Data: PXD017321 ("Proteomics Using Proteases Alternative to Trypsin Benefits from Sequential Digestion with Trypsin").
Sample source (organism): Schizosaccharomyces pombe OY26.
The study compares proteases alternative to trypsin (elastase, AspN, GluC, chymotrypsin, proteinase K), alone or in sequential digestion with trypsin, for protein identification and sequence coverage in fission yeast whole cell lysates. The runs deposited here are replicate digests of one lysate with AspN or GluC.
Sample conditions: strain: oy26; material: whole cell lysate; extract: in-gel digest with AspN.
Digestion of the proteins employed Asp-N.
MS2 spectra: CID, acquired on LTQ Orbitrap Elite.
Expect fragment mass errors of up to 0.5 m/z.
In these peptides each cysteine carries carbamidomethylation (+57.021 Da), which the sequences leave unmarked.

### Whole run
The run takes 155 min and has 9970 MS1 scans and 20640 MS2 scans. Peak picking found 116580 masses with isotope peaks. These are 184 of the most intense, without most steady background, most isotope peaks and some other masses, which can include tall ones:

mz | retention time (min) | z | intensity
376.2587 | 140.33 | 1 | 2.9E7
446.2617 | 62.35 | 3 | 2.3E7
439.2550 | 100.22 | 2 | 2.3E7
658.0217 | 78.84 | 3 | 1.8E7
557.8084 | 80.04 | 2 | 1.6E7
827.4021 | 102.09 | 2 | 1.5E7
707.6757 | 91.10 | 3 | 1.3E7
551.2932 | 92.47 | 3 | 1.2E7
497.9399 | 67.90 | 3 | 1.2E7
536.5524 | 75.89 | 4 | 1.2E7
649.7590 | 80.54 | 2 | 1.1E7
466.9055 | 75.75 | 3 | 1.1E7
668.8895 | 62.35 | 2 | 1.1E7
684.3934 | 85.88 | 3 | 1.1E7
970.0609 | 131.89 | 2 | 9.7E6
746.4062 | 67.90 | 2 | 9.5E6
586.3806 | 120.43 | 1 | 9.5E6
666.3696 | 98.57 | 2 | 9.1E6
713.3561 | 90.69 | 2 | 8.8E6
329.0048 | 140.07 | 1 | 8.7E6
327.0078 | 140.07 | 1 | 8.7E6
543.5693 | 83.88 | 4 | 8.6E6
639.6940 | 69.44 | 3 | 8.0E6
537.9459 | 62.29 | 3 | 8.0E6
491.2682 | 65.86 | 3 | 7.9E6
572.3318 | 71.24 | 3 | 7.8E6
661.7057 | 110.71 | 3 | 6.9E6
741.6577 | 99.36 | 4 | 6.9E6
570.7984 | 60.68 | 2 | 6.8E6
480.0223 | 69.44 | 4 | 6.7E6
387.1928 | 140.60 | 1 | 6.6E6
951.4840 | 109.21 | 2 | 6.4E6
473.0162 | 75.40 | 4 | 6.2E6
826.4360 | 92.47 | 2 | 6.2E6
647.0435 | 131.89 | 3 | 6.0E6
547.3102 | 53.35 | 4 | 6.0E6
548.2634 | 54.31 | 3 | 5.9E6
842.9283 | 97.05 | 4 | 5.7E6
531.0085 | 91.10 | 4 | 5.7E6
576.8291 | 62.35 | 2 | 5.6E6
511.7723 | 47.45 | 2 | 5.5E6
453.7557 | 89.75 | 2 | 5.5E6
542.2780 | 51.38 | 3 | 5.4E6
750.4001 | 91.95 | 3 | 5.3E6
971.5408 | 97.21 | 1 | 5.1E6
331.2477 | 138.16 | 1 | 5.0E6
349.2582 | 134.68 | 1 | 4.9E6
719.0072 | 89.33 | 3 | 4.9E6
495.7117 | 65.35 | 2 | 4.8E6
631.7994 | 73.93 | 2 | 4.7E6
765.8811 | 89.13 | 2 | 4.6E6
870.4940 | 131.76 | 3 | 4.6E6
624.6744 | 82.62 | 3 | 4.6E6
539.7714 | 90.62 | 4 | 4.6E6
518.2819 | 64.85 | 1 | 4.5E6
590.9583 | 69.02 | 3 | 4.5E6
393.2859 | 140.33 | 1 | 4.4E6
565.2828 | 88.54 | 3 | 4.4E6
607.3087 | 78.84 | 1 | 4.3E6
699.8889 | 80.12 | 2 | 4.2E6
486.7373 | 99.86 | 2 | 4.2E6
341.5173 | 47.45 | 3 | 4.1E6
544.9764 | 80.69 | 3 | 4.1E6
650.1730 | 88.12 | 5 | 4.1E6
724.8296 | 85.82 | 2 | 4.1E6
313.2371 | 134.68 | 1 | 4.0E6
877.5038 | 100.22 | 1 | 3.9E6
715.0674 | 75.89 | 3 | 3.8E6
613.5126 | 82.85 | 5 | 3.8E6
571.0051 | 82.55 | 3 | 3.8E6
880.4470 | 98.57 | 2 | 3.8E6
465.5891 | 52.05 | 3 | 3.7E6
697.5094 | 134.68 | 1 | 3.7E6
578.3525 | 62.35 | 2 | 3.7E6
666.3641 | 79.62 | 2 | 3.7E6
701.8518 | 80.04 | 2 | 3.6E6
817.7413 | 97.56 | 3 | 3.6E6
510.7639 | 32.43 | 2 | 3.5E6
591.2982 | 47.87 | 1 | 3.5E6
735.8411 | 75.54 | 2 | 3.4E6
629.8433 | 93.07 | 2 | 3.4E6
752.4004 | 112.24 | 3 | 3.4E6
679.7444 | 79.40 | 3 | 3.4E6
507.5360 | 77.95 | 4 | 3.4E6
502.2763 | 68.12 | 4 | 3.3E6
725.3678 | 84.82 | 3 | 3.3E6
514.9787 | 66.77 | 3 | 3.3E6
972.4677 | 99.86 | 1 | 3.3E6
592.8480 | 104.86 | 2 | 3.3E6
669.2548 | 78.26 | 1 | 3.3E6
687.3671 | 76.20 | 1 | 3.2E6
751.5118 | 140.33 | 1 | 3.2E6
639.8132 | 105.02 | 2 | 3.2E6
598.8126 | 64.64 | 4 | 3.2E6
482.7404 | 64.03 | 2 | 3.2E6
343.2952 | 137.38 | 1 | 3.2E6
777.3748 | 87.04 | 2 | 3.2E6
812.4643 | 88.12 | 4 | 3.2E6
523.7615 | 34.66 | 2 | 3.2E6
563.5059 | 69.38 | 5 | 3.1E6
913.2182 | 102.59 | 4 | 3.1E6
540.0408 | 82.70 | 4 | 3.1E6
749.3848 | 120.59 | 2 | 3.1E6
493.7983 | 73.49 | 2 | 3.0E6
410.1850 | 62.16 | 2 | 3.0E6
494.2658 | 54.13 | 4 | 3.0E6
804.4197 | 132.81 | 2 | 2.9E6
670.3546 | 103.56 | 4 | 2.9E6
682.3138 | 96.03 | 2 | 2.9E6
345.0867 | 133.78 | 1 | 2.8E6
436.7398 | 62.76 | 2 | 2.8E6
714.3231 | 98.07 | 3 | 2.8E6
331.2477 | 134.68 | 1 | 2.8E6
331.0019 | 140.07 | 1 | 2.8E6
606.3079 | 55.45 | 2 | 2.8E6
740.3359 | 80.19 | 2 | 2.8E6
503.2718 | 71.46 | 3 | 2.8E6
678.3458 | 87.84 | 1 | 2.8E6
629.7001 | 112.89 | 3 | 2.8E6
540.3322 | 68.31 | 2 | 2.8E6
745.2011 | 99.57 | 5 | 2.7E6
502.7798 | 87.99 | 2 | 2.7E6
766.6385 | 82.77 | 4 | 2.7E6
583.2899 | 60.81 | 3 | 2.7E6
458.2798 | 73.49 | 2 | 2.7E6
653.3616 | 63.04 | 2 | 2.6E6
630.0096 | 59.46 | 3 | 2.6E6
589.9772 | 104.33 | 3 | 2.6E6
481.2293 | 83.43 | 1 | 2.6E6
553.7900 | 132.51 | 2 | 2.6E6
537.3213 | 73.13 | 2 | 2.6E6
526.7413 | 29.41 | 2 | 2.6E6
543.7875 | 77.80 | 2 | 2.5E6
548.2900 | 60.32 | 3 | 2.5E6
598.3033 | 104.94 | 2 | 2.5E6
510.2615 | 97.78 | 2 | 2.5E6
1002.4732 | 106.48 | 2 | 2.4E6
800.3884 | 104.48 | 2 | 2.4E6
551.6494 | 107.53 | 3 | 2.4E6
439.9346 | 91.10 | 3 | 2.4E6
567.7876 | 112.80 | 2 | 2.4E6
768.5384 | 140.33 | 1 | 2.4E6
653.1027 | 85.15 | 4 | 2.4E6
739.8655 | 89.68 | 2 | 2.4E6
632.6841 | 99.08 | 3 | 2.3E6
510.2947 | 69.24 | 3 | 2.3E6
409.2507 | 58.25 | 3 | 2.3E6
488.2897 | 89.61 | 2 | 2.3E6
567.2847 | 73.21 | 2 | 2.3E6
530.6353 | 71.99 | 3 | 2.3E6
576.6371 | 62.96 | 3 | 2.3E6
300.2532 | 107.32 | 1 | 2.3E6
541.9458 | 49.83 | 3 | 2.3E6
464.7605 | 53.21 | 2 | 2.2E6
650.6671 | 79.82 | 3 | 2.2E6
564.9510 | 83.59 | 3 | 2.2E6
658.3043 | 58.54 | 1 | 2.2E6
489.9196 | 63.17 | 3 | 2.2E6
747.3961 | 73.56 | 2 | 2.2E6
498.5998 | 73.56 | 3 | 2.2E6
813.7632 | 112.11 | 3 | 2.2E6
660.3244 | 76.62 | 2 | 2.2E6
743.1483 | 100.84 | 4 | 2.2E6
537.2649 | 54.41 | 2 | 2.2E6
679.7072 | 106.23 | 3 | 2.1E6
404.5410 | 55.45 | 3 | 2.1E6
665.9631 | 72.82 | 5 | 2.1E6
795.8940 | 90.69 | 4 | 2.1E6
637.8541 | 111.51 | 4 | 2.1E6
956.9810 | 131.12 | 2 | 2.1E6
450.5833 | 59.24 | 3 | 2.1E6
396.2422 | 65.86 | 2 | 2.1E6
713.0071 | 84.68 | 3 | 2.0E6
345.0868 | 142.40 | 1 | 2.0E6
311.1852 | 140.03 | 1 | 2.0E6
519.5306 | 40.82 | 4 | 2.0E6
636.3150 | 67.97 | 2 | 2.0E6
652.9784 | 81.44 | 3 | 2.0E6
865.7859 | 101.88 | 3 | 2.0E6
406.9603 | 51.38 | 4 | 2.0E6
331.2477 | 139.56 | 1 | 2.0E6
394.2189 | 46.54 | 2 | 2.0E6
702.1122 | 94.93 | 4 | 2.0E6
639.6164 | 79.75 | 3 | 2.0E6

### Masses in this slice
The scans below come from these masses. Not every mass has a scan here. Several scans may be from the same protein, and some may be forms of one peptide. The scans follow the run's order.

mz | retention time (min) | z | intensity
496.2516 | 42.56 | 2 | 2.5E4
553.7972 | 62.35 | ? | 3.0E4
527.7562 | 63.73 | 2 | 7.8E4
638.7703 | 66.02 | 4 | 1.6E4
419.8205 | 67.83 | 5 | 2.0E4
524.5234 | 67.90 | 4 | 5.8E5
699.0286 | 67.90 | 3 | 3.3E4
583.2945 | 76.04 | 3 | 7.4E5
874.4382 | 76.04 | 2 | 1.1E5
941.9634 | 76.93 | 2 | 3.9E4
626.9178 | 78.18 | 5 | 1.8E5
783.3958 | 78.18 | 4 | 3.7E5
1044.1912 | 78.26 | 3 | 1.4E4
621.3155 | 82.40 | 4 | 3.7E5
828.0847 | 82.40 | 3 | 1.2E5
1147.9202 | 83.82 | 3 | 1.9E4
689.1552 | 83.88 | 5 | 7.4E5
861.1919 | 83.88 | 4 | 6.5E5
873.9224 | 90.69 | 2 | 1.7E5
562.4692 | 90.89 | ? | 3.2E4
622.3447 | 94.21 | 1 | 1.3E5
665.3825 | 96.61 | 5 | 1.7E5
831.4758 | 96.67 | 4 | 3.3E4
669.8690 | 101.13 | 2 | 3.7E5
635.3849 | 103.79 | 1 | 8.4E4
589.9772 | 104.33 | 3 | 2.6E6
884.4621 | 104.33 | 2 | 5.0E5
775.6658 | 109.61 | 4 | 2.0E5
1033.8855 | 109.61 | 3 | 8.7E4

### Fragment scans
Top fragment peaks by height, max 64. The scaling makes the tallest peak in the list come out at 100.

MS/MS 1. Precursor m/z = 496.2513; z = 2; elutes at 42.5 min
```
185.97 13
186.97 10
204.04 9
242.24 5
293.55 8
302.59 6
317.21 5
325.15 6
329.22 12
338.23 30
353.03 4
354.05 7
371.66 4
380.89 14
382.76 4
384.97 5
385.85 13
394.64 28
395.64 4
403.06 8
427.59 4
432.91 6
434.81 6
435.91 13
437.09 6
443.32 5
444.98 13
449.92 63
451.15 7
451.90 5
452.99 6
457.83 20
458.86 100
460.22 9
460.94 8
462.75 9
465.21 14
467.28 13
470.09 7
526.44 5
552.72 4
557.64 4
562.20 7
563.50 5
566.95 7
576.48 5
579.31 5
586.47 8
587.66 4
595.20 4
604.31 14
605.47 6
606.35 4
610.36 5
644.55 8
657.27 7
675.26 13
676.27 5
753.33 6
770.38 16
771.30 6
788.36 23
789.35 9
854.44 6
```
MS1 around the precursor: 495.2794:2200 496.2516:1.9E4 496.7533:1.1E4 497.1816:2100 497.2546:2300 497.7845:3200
Peak annotations:
204.04,y2
317.21,y3
753.33,y7
854.44,y8
354.05,b3
467.28,b4
604.31,b5
675.26,b6
338.23,b6²⁺
788.36,b7
394.64,b7²⁺
458.86,b8²⁺
185.97,y2-H2O
657.27,b6-H2O
770.38,b7-H2O
449.92,b8-H2O²⁺
605.47,b5 M+1
676.27,b6 M+1
771.30,b7-H2O M+1
789.35,b7 M+1
Top candidate: HTDLHALQG (confident)

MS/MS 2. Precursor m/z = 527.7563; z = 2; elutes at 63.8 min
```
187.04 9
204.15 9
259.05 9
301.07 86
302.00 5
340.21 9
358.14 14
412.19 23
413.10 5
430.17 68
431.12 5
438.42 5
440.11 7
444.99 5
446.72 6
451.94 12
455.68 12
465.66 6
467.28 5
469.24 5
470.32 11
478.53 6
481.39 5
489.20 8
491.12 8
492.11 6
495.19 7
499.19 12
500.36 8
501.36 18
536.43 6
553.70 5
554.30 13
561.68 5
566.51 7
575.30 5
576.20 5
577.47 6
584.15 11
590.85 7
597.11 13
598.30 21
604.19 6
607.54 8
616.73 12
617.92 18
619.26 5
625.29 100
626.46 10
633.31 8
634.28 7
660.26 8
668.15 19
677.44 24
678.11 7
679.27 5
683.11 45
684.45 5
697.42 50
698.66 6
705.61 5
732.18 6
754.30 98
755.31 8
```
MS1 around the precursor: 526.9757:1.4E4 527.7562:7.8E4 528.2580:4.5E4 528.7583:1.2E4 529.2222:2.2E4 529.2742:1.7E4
Peak annotations:
204.15,y2
301.07,y3
430.17,y4
697.42,y7
259.05,b2
358.14,b3
554.30,b5
625.29,b6
754.30,b7
187.04,y2-NH3
412.19,y4-H2O
340.21,b3-H2O
431.12,y4 M+1
626.46,b6 M+1
755.31,b7 M+1
Top candidate: EEVPVAEPGQ (confident)

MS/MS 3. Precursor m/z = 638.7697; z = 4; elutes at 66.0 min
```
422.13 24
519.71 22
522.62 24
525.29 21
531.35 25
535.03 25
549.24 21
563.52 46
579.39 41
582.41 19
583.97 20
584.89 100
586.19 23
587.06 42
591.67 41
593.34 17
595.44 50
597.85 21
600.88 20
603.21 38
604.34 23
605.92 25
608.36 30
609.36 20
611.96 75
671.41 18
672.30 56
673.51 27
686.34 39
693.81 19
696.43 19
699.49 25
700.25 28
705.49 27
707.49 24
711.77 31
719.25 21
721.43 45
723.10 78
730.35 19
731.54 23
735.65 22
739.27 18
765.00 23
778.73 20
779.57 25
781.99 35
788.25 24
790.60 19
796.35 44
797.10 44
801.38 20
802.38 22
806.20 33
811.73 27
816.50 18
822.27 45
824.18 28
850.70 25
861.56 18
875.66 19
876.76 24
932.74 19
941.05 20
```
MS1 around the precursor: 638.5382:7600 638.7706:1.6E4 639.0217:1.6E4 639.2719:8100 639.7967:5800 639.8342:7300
Peak annotations:
672.30,y5
801.38,y6
739.27,b13²⁺
796.35,b14²⁺
584.89,b15³⁺
Top candidate: DRVGVKWMNSSCGNCEYCMKA (fairly confident)

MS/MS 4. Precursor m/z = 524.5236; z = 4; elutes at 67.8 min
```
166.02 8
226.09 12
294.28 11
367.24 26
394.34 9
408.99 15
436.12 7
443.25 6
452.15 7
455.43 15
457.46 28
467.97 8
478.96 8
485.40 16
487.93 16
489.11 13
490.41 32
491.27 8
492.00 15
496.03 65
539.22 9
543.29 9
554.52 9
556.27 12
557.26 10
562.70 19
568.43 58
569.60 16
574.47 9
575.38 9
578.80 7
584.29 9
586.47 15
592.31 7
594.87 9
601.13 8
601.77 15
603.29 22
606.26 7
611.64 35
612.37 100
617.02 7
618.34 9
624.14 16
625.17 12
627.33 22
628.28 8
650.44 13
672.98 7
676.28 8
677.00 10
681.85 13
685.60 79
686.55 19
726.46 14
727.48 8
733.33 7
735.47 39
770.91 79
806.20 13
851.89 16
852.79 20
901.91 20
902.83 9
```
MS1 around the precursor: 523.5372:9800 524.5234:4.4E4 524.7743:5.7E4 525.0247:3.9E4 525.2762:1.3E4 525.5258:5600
Peak annotations:
166.02,y1
294.28,y2
733.33,y6
367.24,y6²⁺
543.29,y10²⁺
611.64,y11²⁺
685.60,y12²⁺
490.41,y13³⁺
806.20,y15²⁺
485.40,b4
627.33,b6
726.46,b7
436.12,b12³⁺
681.85,b13²⁺
851.89,b16²⁺
568.43,b16³⁺
901.91,b17²⁺
676.28,y12-H2O²⁺
226.09,b2-H2O
539.22,b5-NH3
672.98,b13-H2O²⁺
556.27,b5 or b10²⁺
618.34,y5-H2O or y17³⁺
628.28,b6 M+1
727.48,b7 M+1
Top candidate: DKQLAAVFHTHGGPENVKF (confident)

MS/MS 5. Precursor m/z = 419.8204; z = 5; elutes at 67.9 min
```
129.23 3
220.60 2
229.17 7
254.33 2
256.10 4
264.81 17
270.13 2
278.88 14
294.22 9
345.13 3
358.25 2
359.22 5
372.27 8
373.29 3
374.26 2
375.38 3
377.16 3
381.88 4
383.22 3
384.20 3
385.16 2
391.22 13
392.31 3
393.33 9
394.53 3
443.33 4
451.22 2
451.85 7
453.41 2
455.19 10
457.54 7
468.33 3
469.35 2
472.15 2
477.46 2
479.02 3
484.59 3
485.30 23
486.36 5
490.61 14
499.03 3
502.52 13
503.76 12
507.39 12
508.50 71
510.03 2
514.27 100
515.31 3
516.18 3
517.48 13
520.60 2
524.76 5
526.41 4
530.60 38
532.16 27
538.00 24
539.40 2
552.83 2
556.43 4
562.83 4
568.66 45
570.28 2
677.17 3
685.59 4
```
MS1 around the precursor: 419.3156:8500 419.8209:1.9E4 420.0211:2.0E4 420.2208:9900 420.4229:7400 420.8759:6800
Same neutral mass as scan 4, at another charge and at about the same time. Recurring here: that scan's b4, b16³⁺, y2 and y13³⁺.
Peak annotations:
294.22,y2
393.33,y3
507.39,y4
490.61,y13³⁺
514.27,y14³⁺
538.00,y15³⁺
372.27,b3
485.30,b4
278.88,b5²⁺
455.19,b13³⁺
530.60,b15³⁺
568.66,b16³⁺
468.33,b4-NH3
539.40,b5-NH3
373.29,b3 M+1
394.53,y3 M+1
486.36,b4 M+1
Top candidate: DKQLAAVFHTHGGPENVKF (confident)

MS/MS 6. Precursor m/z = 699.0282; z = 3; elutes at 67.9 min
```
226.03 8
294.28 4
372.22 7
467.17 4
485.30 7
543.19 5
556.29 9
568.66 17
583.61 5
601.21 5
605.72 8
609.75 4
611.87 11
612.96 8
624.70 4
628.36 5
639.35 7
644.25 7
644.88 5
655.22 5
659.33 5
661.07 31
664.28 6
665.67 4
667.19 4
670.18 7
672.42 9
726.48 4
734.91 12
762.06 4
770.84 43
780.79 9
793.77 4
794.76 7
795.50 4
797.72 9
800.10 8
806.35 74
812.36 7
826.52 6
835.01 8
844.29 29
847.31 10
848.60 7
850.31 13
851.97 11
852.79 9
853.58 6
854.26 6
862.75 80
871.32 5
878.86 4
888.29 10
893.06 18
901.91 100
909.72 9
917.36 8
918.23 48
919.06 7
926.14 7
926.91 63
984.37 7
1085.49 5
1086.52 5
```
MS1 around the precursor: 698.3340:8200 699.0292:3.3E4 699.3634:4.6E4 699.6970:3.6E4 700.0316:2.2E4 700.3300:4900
Same neutral mass as scan 4, in a different charge state and at about the same time. Recurring here: that scan's b7, b16²⁺, b16³⁺, b17²⁺, y2, y10²⁺, y11²⁺ and y15²⁺.
Peak annotations:
294.28,y2
847.31,y8
984.37,y9
1085.49,y10
543.19,y10²⁺
611.87,y11²⁺
734.91,y13²⁺
770.84,y14²⁺
806.35,y15²⁺
862.75,y16²⁺
926.91,y17²⁺
661.07,y18³⁺
372.22,b3
485.30,b4
726.48,b7
851.97,b16²⁺
568.66,b16³⁺
901.91,b17²⁺
556.29,b5 or b10²⁺
Top candidate: DKQLAAVFHTHGGPENVKF (confident)

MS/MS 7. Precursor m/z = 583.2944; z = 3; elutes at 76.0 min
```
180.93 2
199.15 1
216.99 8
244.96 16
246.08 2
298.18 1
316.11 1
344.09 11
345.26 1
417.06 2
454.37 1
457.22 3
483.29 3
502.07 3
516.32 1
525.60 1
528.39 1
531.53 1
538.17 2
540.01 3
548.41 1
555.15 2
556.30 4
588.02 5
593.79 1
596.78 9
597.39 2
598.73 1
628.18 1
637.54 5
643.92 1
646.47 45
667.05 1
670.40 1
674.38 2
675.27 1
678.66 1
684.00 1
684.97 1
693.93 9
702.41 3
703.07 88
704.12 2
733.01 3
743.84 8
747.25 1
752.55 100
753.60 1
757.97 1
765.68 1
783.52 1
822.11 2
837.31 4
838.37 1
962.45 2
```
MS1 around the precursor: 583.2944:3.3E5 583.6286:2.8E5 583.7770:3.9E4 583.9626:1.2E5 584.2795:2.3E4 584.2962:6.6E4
Peak annotations:
417.06,y3
837.31,y7
483.29,y8²⁺
540.01,y9²⁺
596.78,y10²⁺
646.47,y11²⁺
703.07,y12²⁺
752.55,y13²⁺
502.07,y13³⁺
244.96,b2
344.09,b3
457.22,b4
556.30,b5
555.15,y5-H2O
693.93,y12-H2O²⁺
216.99,a2
743.84,y13-NH3²⁺ or y13-H2O²⁺
838.37,y7 M+1
Top candidate: DEVLVNIKYTGVCHT (confident)

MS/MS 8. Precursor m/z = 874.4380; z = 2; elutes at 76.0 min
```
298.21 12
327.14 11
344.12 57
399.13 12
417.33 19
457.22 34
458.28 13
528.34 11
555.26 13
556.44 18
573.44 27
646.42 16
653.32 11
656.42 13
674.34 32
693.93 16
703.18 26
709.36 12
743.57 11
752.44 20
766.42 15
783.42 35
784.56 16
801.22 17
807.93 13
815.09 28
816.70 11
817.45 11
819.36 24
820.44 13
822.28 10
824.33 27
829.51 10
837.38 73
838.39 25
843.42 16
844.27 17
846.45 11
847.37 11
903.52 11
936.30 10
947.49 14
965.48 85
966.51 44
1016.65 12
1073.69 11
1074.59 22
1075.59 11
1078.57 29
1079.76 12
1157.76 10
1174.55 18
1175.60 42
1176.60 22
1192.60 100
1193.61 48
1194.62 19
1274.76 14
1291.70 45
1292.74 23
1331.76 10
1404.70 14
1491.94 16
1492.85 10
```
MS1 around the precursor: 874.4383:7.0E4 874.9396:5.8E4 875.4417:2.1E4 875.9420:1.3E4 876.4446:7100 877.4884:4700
Same neutral mass as scan 7, at another charge and at about the same time. Shared peaks include that scan's b3, b4, b5, y7, y11²⁺, y12²⁺ and y13²⁺.
Peak annotations:
674.34,y6
837.38,y7
965.48,y8
1078.57,y9
1192.60,y10
1291.70,y11
646.42,y11²⁺
1404.70,y12
703.18,y12²⁺
752.44,y13²⁺
344.12,b3
457.22,b4
556.44,b5
783.42,b7
1074.59,b9
1175.60,b10
1331.76,b12
815.09,b14²⁺
399.13,y3-H2O
555.26,y5-H2O
819.36,y7-H2O
947.49,y8-H2O
1174.55,y10-H2O
653.32,b6-NH3
766.42,b7-NH3
528.34,a5
458.28,b4 M+1
784.56,b7 M+1
820.44,y7-H2O M+1
838.39,y7 M+1
966.51,y8 M+1
1075.59,b9 M+1
1079.76,y9 M+1
1176.60,b10 M+1
1193.61,y10 M+1
1292.74,y11 M+1
Top candidate: DEVLVNIKYTGVCHT (confident)

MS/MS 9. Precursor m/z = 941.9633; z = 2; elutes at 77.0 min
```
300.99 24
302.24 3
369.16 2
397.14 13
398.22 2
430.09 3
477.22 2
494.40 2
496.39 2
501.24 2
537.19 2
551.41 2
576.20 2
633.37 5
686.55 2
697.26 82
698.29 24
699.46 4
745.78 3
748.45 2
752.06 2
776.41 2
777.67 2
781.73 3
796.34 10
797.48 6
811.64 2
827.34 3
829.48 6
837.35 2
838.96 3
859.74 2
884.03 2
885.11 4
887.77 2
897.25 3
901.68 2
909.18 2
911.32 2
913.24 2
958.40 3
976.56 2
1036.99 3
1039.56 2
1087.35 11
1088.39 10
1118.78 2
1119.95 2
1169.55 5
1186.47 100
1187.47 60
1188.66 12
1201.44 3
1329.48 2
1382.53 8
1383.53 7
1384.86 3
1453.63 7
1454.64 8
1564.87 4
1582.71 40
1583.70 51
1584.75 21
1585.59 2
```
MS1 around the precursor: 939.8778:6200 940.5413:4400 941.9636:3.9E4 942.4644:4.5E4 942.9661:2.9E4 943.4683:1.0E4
Compared with scan 2, the neutral mass is about 828.41 Da heavier. Recurring here: scan 2's y3, y4 and y7. Moved by the same mass: that scan's b2 to 1087.35 (b10 here), b3 to 1186.47 (b11 here), b5 to 1382.53 (b13 here), b6 to 1453.63 (b14 here), b7 to 1582.71 (b15 here).
Peak annotations:
300.99,y3
430.09,y4
501.24,y5
697.26,y7
796.34,y8
1201.44,y11
1329.48,y12
958.40,b9
1087.35,b10
1186.47,b11
1382.53,b13
1453.63,b14
1582.71,b15
827.34,y15-H2O²⁺
537.19,b6-NH3
1169.55,b11-NH3
698.29,y7 M+1
797.48,y8 M+1
1088.39,b10 M+1
1187.47,b11 M+1
1383.53,b13 M+1
1454.64,b14 M+1
Top candidate: GGPENVKFEEVPVAEPGQ (confident)

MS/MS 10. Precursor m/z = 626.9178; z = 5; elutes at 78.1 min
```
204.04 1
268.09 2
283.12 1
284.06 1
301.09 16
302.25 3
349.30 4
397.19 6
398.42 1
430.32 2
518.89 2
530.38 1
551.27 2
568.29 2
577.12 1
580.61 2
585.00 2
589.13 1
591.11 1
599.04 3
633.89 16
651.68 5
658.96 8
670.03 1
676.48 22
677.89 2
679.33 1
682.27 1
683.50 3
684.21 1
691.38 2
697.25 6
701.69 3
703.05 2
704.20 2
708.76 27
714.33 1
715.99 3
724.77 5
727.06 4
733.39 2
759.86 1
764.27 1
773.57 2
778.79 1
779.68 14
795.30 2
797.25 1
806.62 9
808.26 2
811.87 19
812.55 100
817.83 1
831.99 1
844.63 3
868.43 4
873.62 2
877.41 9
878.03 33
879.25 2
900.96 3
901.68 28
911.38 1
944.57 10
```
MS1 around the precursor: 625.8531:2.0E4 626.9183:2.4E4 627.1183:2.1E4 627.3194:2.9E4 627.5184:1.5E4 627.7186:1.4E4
Peak annotations:
301.09,y3
697.25,y7
873.62,b8
901.68,b17²⁺
812.55,b22³⁺
944.57,b26³⁺
Top candidate: DKQLAAVFHTHGGPENVKFEEVPVAEPGQ (fairly confident)

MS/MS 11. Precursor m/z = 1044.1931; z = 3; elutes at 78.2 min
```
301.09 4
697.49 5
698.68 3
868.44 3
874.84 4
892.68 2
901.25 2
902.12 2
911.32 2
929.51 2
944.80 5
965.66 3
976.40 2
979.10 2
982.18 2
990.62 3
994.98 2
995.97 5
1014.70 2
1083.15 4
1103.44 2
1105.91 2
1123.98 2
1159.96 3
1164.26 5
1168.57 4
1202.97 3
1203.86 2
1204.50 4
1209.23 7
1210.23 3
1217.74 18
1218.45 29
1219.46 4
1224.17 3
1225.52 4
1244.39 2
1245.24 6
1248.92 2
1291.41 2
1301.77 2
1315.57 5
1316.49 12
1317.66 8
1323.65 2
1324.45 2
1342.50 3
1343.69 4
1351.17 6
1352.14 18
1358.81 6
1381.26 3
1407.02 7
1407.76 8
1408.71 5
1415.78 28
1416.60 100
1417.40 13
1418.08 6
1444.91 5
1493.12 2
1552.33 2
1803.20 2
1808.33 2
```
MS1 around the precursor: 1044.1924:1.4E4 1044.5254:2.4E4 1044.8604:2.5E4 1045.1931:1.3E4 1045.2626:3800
Peak annotations:
301.09,y3
697.49,y7
1202.97,y22²⁺
1323.65,y25²⁺
965.66,b18²⁺
1103.44,b20²⁺
1217.74,b22²⁺
1351.17,b25²⁺
1415.78,b26²⁺
698.68,y7 M+1
Top candidate: DKQLAAVFHTHGGPENVKFEEVPVAEPGQ (fairly confident)

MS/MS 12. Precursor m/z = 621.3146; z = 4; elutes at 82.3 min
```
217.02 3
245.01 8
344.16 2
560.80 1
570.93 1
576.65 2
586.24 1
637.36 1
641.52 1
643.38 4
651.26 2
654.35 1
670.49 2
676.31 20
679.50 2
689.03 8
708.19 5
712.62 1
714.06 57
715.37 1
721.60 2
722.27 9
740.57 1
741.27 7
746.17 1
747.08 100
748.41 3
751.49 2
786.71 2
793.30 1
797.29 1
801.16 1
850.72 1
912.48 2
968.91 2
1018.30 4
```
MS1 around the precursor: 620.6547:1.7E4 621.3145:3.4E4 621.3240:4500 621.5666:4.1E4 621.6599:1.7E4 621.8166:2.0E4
Peak annotations:
786.71,y14²⁺
676.31,y18³⁺
714.06,y19³⁺
245.01,b2
344.16,b3
217.02,a2
Top candidate: DEVLVNIKYTGVCHTDLHALQG (confident)

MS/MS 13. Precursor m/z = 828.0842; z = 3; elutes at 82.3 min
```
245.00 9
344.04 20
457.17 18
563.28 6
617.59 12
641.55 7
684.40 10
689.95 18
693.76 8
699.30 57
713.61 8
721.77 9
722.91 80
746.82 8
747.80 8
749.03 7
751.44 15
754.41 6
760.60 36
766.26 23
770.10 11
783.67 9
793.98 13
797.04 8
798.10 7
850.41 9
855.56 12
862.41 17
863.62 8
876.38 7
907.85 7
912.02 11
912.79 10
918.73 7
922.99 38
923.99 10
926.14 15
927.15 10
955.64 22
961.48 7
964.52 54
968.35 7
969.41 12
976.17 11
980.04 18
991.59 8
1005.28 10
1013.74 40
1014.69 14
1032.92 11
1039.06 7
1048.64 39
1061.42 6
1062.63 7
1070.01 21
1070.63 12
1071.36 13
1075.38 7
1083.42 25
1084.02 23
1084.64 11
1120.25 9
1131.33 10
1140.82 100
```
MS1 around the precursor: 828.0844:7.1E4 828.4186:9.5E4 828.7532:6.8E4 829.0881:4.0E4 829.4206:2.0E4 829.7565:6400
Relative to scan 8, this peptide measures about 734.37 Da heavier. Recurring here: that scan's b3 and b4. Moved by the same mass, divided by the ion's charge: scan 8's y11²⁺ to 1013.74 (y18²⁺ here), y12²⁺ to 1070.01 (y19²⁺ here).
Peak annotations:
991.59,y9
850.41,y15²⁺
1013.74,y18²⁺
1070.01,y19²⁺
245.00,b2
344.04,b3
457.17,b4
922.99,b16²⁺
699.30,b18³⁺
1083.42,b19²⁺
722.91,b19³⁺
760.60,b20³⁺
1039.06,b18-H2O²⁺
746.82,b13²⁺ or y20³⁺
Top candidate: DEVLVNIKYTGVCHTDLHALQG (fairly confident)

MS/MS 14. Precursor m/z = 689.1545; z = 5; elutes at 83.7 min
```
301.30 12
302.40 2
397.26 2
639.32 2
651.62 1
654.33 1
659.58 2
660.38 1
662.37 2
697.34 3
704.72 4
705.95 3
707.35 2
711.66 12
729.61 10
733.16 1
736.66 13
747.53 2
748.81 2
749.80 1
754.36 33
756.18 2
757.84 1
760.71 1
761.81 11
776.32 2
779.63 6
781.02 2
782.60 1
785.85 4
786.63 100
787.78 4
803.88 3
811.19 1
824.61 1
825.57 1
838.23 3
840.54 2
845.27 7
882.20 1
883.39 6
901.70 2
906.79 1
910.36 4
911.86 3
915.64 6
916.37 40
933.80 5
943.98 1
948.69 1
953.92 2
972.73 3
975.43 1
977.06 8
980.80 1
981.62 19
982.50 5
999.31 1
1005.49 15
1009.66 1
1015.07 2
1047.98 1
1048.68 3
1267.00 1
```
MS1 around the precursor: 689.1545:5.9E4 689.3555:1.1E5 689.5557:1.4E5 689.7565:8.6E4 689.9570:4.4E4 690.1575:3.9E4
Peak annotations:
301.30,y3
697.34,y7
711.66,b13²⁺
981.62,b27³⁺
Top candidate: TIPDKQLAAVFHTHGGPENVKFEEVPVAEPGQ (leaning)

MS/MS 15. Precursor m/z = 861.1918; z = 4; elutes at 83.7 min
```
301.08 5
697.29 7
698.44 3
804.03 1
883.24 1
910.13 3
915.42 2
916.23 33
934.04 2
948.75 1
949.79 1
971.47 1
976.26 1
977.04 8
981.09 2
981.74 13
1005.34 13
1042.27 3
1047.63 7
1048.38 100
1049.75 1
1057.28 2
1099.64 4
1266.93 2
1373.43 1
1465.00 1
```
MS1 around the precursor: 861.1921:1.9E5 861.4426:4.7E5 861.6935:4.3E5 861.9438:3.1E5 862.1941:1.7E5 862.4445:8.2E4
Compared with scan 10, this peptide measures about 311.19 Da heavier. The peaks in common include that scan's y3 and y7. Moved by the same mass, divided by the ion's charge: scan 10's b22³⁺ to 916.23 (b25³⁺ here).
Peak annotations:
301.08,y3
697.29,y7
916.23,b25³⁺
1005.34,b28³⁺
1099.64,b31³⁺
698.44,y7 M+1
Top candidate: TIPDKQLAAVFHTHGGPENVKFEEVPVAEPGQ (tentative)

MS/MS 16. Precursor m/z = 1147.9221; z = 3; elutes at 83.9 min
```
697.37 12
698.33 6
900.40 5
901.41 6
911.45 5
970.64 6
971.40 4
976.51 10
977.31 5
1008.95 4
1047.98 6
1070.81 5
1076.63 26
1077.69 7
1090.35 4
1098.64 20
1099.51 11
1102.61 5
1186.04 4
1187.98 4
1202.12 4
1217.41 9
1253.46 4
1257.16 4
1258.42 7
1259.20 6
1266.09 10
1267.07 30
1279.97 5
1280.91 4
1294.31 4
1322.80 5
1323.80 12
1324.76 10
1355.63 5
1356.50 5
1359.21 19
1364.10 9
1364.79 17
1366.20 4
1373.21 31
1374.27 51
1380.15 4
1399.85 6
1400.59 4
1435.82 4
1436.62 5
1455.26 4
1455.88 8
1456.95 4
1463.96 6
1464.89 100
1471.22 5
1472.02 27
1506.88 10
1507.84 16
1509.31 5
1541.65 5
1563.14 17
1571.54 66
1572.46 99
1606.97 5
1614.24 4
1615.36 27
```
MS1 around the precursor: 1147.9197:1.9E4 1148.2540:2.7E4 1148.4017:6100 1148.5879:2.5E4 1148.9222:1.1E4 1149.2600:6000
Relative to scan 11, the neutral mass is about 311.19 Da heavier. The peaks in common include that scan's y7. Shifted by that mass, divided by the ion's charge: scan 11's b22²⁺ to 1373.21 (b25²⁺ here), b25²⁺ to 1506.88 (b28²⁺ here), b26²⁺ to 1571.54 (b29²⁺ here).
Peak annotations:
697.37,y7
1380.15,y26²⁺
1614.24,y30²⁺
1076.63,y30³⁺
1373.21,b25²⁺
1471.22,b27²⁺
1506.88,b28²⁺
1571.54,b29²⁺
1364.10,b25-H2O²⁺
1323.80,y25²⁺ or b24²⁺
698.33,y7 M+1
Top candidate: TIPDKQLAAVFHTHGGPENVKFEEVPVAEPGQ (fairly confident)

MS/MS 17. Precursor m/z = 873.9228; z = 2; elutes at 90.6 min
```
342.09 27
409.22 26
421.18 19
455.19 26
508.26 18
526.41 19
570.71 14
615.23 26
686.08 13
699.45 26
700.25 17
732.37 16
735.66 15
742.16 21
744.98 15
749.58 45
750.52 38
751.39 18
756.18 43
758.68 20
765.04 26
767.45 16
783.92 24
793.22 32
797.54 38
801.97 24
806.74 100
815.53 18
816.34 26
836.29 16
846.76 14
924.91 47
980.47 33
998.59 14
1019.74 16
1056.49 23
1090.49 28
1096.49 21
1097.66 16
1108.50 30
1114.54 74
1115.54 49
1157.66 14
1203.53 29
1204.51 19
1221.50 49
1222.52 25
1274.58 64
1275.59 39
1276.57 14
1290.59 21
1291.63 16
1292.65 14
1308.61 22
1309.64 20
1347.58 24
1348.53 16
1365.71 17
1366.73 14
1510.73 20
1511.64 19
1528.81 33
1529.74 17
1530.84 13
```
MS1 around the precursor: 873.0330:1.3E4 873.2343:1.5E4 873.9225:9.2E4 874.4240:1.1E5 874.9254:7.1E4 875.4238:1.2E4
Peak annotations:
767.45,y7
1114.54,y10
1274.58,y11
744.98,y13²⁺
980.47,b8
1108.50,b9
1221.50,b10
1308.61,b11
1365.71,b12
1528.81,b13
765.04,b13²⁺
815.53,b14²⁺
421.18,y4-H2O
508.26,y5-H2O
342.09,b3-H2O
455.19,b4-H2O
615.23,b5-H2O
1090.49,b9-H2O
1203.53,b10-H2O
1290.59,b11-H2O
1347.58,b12-H2O
1510.73,b13-H2O
1115.54,y10 M+1
1222.52,b10 M+1
1275.59,y11 M+1
1309.64,b11 M+1
1348.53,b12-H2O M+1
1366.73,b12 M+1
1529.74,b13 M+1
Top candidate: EETICPHIQLSGYTV (confident)

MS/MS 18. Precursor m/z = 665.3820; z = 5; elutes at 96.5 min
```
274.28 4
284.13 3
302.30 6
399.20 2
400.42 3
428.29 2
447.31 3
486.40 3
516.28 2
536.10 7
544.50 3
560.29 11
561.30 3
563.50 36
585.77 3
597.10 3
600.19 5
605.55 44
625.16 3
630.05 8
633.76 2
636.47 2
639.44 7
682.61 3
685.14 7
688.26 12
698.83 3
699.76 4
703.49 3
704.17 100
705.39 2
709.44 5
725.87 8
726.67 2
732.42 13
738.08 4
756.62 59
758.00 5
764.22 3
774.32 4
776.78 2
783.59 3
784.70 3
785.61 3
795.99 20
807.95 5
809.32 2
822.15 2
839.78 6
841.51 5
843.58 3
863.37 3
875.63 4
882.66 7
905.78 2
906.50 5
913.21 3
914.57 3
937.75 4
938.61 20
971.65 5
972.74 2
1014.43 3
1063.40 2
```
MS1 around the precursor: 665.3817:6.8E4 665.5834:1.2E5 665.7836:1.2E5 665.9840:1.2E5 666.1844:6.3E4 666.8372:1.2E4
Peak annotations:
843.58,y8
971.65,y10
725.87,y23³⁺
302.30,b2
399.20,b3
972.74,y10 M+1
Top candidate: DWPLPAKMPLIGGHEGAGVVVKVGAGVTRLKIG (fairly confident)

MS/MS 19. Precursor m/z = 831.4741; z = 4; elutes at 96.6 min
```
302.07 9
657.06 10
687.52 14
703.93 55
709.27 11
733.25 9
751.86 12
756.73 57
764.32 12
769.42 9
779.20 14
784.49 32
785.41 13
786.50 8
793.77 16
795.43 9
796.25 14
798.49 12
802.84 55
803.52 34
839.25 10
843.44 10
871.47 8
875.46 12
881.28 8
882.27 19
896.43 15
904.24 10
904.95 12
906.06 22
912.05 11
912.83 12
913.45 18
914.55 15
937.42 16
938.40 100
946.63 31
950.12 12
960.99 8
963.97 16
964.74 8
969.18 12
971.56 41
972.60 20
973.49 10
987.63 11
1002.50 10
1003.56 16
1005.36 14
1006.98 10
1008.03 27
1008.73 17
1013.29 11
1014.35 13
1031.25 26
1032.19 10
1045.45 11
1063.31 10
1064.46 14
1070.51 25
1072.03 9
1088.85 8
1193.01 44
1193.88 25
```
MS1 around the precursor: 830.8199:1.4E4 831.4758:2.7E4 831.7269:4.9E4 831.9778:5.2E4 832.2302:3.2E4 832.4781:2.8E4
Same neutral mass as scan 18, in a different charge state and at about the same time. Recurring here: that scan's b2, y8 and y10.
Peak annotations:
687.52,y6
843.44,y8
971.56,y10
1070.51,y11
1031.25,y22²⁺
1193.01,y25²⁺
302.07,b2
963.97,b19²⁺
1063.31,b21²⁺
769.42,y7-NH3
972.60,y10 M+1
Top candidate: DWPLPAKMPLIGGHEGAGVVVKVGAGVTRLKIG (confident)

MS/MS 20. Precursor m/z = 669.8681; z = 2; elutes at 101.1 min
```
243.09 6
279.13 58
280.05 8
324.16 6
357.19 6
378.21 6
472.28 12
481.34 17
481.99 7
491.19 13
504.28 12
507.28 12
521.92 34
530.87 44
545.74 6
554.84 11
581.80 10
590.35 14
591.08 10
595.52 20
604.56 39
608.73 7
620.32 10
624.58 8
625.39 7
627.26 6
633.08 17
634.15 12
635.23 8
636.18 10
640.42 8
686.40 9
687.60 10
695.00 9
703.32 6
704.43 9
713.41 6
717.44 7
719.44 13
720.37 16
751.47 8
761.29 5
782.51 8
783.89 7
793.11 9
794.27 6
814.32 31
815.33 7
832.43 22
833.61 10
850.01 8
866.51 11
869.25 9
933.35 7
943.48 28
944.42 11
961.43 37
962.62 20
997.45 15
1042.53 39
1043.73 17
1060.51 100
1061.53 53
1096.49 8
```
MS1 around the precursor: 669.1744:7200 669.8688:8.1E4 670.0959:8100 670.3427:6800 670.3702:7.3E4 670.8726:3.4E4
Peak annotations:
279.13,y2
378.21,y3
507.28,y4
782.51,y7
869.25,y8
997.45,y9
1096.49,y10
243.09,b2
704.43,b6
761.29,b7
832.43,b8
961.43,b9
481.34,b9²⁺
1060.51,b10
530.87,b10²⁺
604.56,b11²⁺
324.16,b3-H2O
686.40,b6-H2O
814.32,b8-H2O
943.48,b9-H2O
1042.53,b10-H2O
833.61,b8 M+1
962.62,b9 M+1
1043.73,b10-H2O M+1
1061.53,b10 M+1
Top candidate: ELVKSFGAEVFL (confident)

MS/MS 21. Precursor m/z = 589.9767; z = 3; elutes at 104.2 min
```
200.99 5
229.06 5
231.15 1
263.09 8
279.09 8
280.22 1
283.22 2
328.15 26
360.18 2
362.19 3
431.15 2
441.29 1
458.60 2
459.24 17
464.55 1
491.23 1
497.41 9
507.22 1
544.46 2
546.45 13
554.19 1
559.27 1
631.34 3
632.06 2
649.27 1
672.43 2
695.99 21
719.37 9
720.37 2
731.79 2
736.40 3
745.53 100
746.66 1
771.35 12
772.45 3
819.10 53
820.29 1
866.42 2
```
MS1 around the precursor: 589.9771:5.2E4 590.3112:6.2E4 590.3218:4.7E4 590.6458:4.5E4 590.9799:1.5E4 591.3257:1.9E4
Relative to scan 20, this peptide measures about 429.19 Da heavier. Recurring here: that scan's y2. Shifted by that mass, divided by the ion's charge: that scan's b9²⁺ to 695.99 (b13²⁺ here), b10²⁺ to 745.53 (b14²⁺ here), b11²⁺ to 819.10 (b15²⁺ here).
Peak annotations:
279.09,y2
771.35,b7
631.34,b12²⁺
695.99,b13²⁺
745.53,b14²⁺
497.41,b14³⁺
819.10,b15²⁺
546.45,b15³⁺
736.40,b14-H2O²⁺
772.45,b7 M+1
Top candidate: DDKAELVKSFGAEVFL (confident)

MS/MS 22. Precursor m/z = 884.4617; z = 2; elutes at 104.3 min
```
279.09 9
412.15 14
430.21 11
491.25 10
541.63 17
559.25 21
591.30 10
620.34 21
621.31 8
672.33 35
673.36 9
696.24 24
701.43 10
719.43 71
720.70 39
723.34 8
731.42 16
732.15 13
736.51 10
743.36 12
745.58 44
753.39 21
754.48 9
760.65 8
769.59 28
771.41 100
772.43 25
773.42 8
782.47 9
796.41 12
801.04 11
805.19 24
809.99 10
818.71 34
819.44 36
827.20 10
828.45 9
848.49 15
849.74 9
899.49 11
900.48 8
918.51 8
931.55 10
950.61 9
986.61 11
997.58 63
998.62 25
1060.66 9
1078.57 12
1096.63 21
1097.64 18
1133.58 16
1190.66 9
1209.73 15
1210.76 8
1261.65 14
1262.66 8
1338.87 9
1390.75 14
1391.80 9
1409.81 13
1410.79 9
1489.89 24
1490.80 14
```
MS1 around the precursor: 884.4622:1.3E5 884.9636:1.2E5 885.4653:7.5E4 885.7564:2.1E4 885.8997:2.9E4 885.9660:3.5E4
The same neutral mass as scan 21, in a different charge state and at about the same time. Recurring here: that scan's b7, b14²⁺ and y2.
Peak annotations:
279.09,y2
782.47,y7
997.58,y9
1096.63,y10
1209.73,y11
1338.87,y12
1409.81,y13
769.59,y14²⁺
827.20,y15²⁺
430.21,b4
559.25,b5
672.33,b6
771.41,b7
899.49,b8
986.61,b9
1133.58,b10
1190.66,b11
1261.65,b12
1390.75,b13
1489.89,b14
745.58,b14²⁺
1078.57,y10-H2O
412.15,b4-H2O
753.39,b7-H2O
743.36,a7
673.36,b6 M+1
772.43,b7 M+1
900.48,b8 M+1
998.62,y9 M+1
1097.64,y10 M+1
1210.76,y11 M+1
1262.66,b12 M+1
1410.79,y13 M+1
1490.80,b14 M+1
Top candidate: DDKAELVKSFGAEVFL (confident)

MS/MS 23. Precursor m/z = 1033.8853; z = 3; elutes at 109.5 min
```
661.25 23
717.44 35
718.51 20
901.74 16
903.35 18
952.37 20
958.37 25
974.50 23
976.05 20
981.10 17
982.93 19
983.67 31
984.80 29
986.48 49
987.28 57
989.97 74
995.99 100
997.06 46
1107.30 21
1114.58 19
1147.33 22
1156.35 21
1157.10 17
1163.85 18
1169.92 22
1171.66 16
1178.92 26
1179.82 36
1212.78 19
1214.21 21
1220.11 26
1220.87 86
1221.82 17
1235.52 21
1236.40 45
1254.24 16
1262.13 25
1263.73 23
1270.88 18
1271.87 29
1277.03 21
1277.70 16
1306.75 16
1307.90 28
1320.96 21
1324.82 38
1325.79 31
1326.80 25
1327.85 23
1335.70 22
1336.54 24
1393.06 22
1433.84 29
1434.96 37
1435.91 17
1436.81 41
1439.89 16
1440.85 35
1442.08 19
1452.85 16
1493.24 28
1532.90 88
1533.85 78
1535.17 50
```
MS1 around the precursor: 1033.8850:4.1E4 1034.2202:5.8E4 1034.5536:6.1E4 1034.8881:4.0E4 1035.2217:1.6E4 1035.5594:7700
Peak annotations:
1179.82,y10
1439.89,y12
1171.66,y20²⁺
1236.40,y21²⁺
1393.06,y24²⁺
1263.73,b11
1433.84,b13
717.44,b13²⁺
1532.90,b14
1156.35,b20²⁺
1220.11,b21²⁺
1147.33,b20-H2O²⁺
661.25,y6 or b12²⁺
995.99,y26³⁺ or b26³⁺
1493.24,y26²⁺ or b26²⁺
1533.85,b14 M+1
Top candidate: DSIEALEYVSRGLVKPYYKVQPFSTLP (confident)

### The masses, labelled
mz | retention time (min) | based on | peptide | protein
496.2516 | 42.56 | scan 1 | HTDLHALQG | adh1
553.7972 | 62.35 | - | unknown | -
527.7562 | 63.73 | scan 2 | EEVPVAEPGQ | adh1
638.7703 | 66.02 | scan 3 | DRVGVKWMNSSCGNCEYCMKA | adh1
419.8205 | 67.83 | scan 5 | DKQLAAVFHTHGGPENVKF | adh1
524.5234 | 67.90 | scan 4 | DKQLAAVFHTHGGPENVKF | adh1
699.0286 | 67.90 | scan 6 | DKQLAAVFHTHGGPENVKF | adh1
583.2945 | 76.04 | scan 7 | DEVLVNIKYTGVCHT | adh1
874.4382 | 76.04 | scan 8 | DEVLVNIKYTGVCHT | adh1
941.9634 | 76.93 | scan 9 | GGPENVKFEEVPVAEPGQ | adh1
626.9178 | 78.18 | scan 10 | DKQLAAVFHTHGGPENVKFEEVPVAEPGQ | adh1
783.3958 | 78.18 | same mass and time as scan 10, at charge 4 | DKQLAAVFHTHGGPENVKFEEVPVAEPGQ | adh1
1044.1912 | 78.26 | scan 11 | DKQLAAVFHTHGGPENVKFEEVPVAEPGQ | adh1
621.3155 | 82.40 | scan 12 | DEVLVNIKYTGVCHTDLHALQG | adh1
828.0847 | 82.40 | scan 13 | DEVLVNIKYTGVCHTDLHALQG | adh1
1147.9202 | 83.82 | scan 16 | TIPDKQLAAVFHTHGGPENVKFEEVPVAEPGQ | adh1
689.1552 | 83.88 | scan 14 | TIPDKQLAAVFHTHGGPENVKFEEVPVAEPGQ (uncertain) | adh1, if the peptide is right
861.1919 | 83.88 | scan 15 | TIPDKQLAAVFHTHGGPENVKFEEVPVAEPGQ (uncertain) | adh1, if the peptide is right
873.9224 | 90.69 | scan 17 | EETICPHIQLSGYTV | adh1
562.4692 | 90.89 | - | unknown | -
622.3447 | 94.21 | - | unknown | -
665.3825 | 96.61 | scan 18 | DWPLPAKMPLIGGHEGAGVVVKVGAGVTRLKIG | adh1
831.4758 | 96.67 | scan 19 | DWPLPAKMPLIGGHEGAGVVVKVGAGVTRLKIG | adh1
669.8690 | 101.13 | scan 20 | ELVKSFGAEVFL | adh1
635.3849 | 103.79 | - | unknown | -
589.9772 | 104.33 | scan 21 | DDKAELVKSFGAEVFL | adh1
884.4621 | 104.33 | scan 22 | DDKAELVKSFGAEVFL | adh1
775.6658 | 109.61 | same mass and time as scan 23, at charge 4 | DSIEALEYVSRGLVKPYYKVQPFSTLP | adh1
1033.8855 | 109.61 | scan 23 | DSIEALEYVSRGLVKPYYKVQPFSTLP | adh1

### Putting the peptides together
- Scans 1, 2, 3, 4, 5, 6, 7, 8, 9, 10, 11, 12, 13, 16, 17, 18, 19, 20, 21, 22 and 23: 14 peptides of Alcohol dehydrogenase (adh1, P00332). These scans cover residues 2-124, 207-222 and 303-329 of its 350 residues. Scans 14 and 15 may belong here too.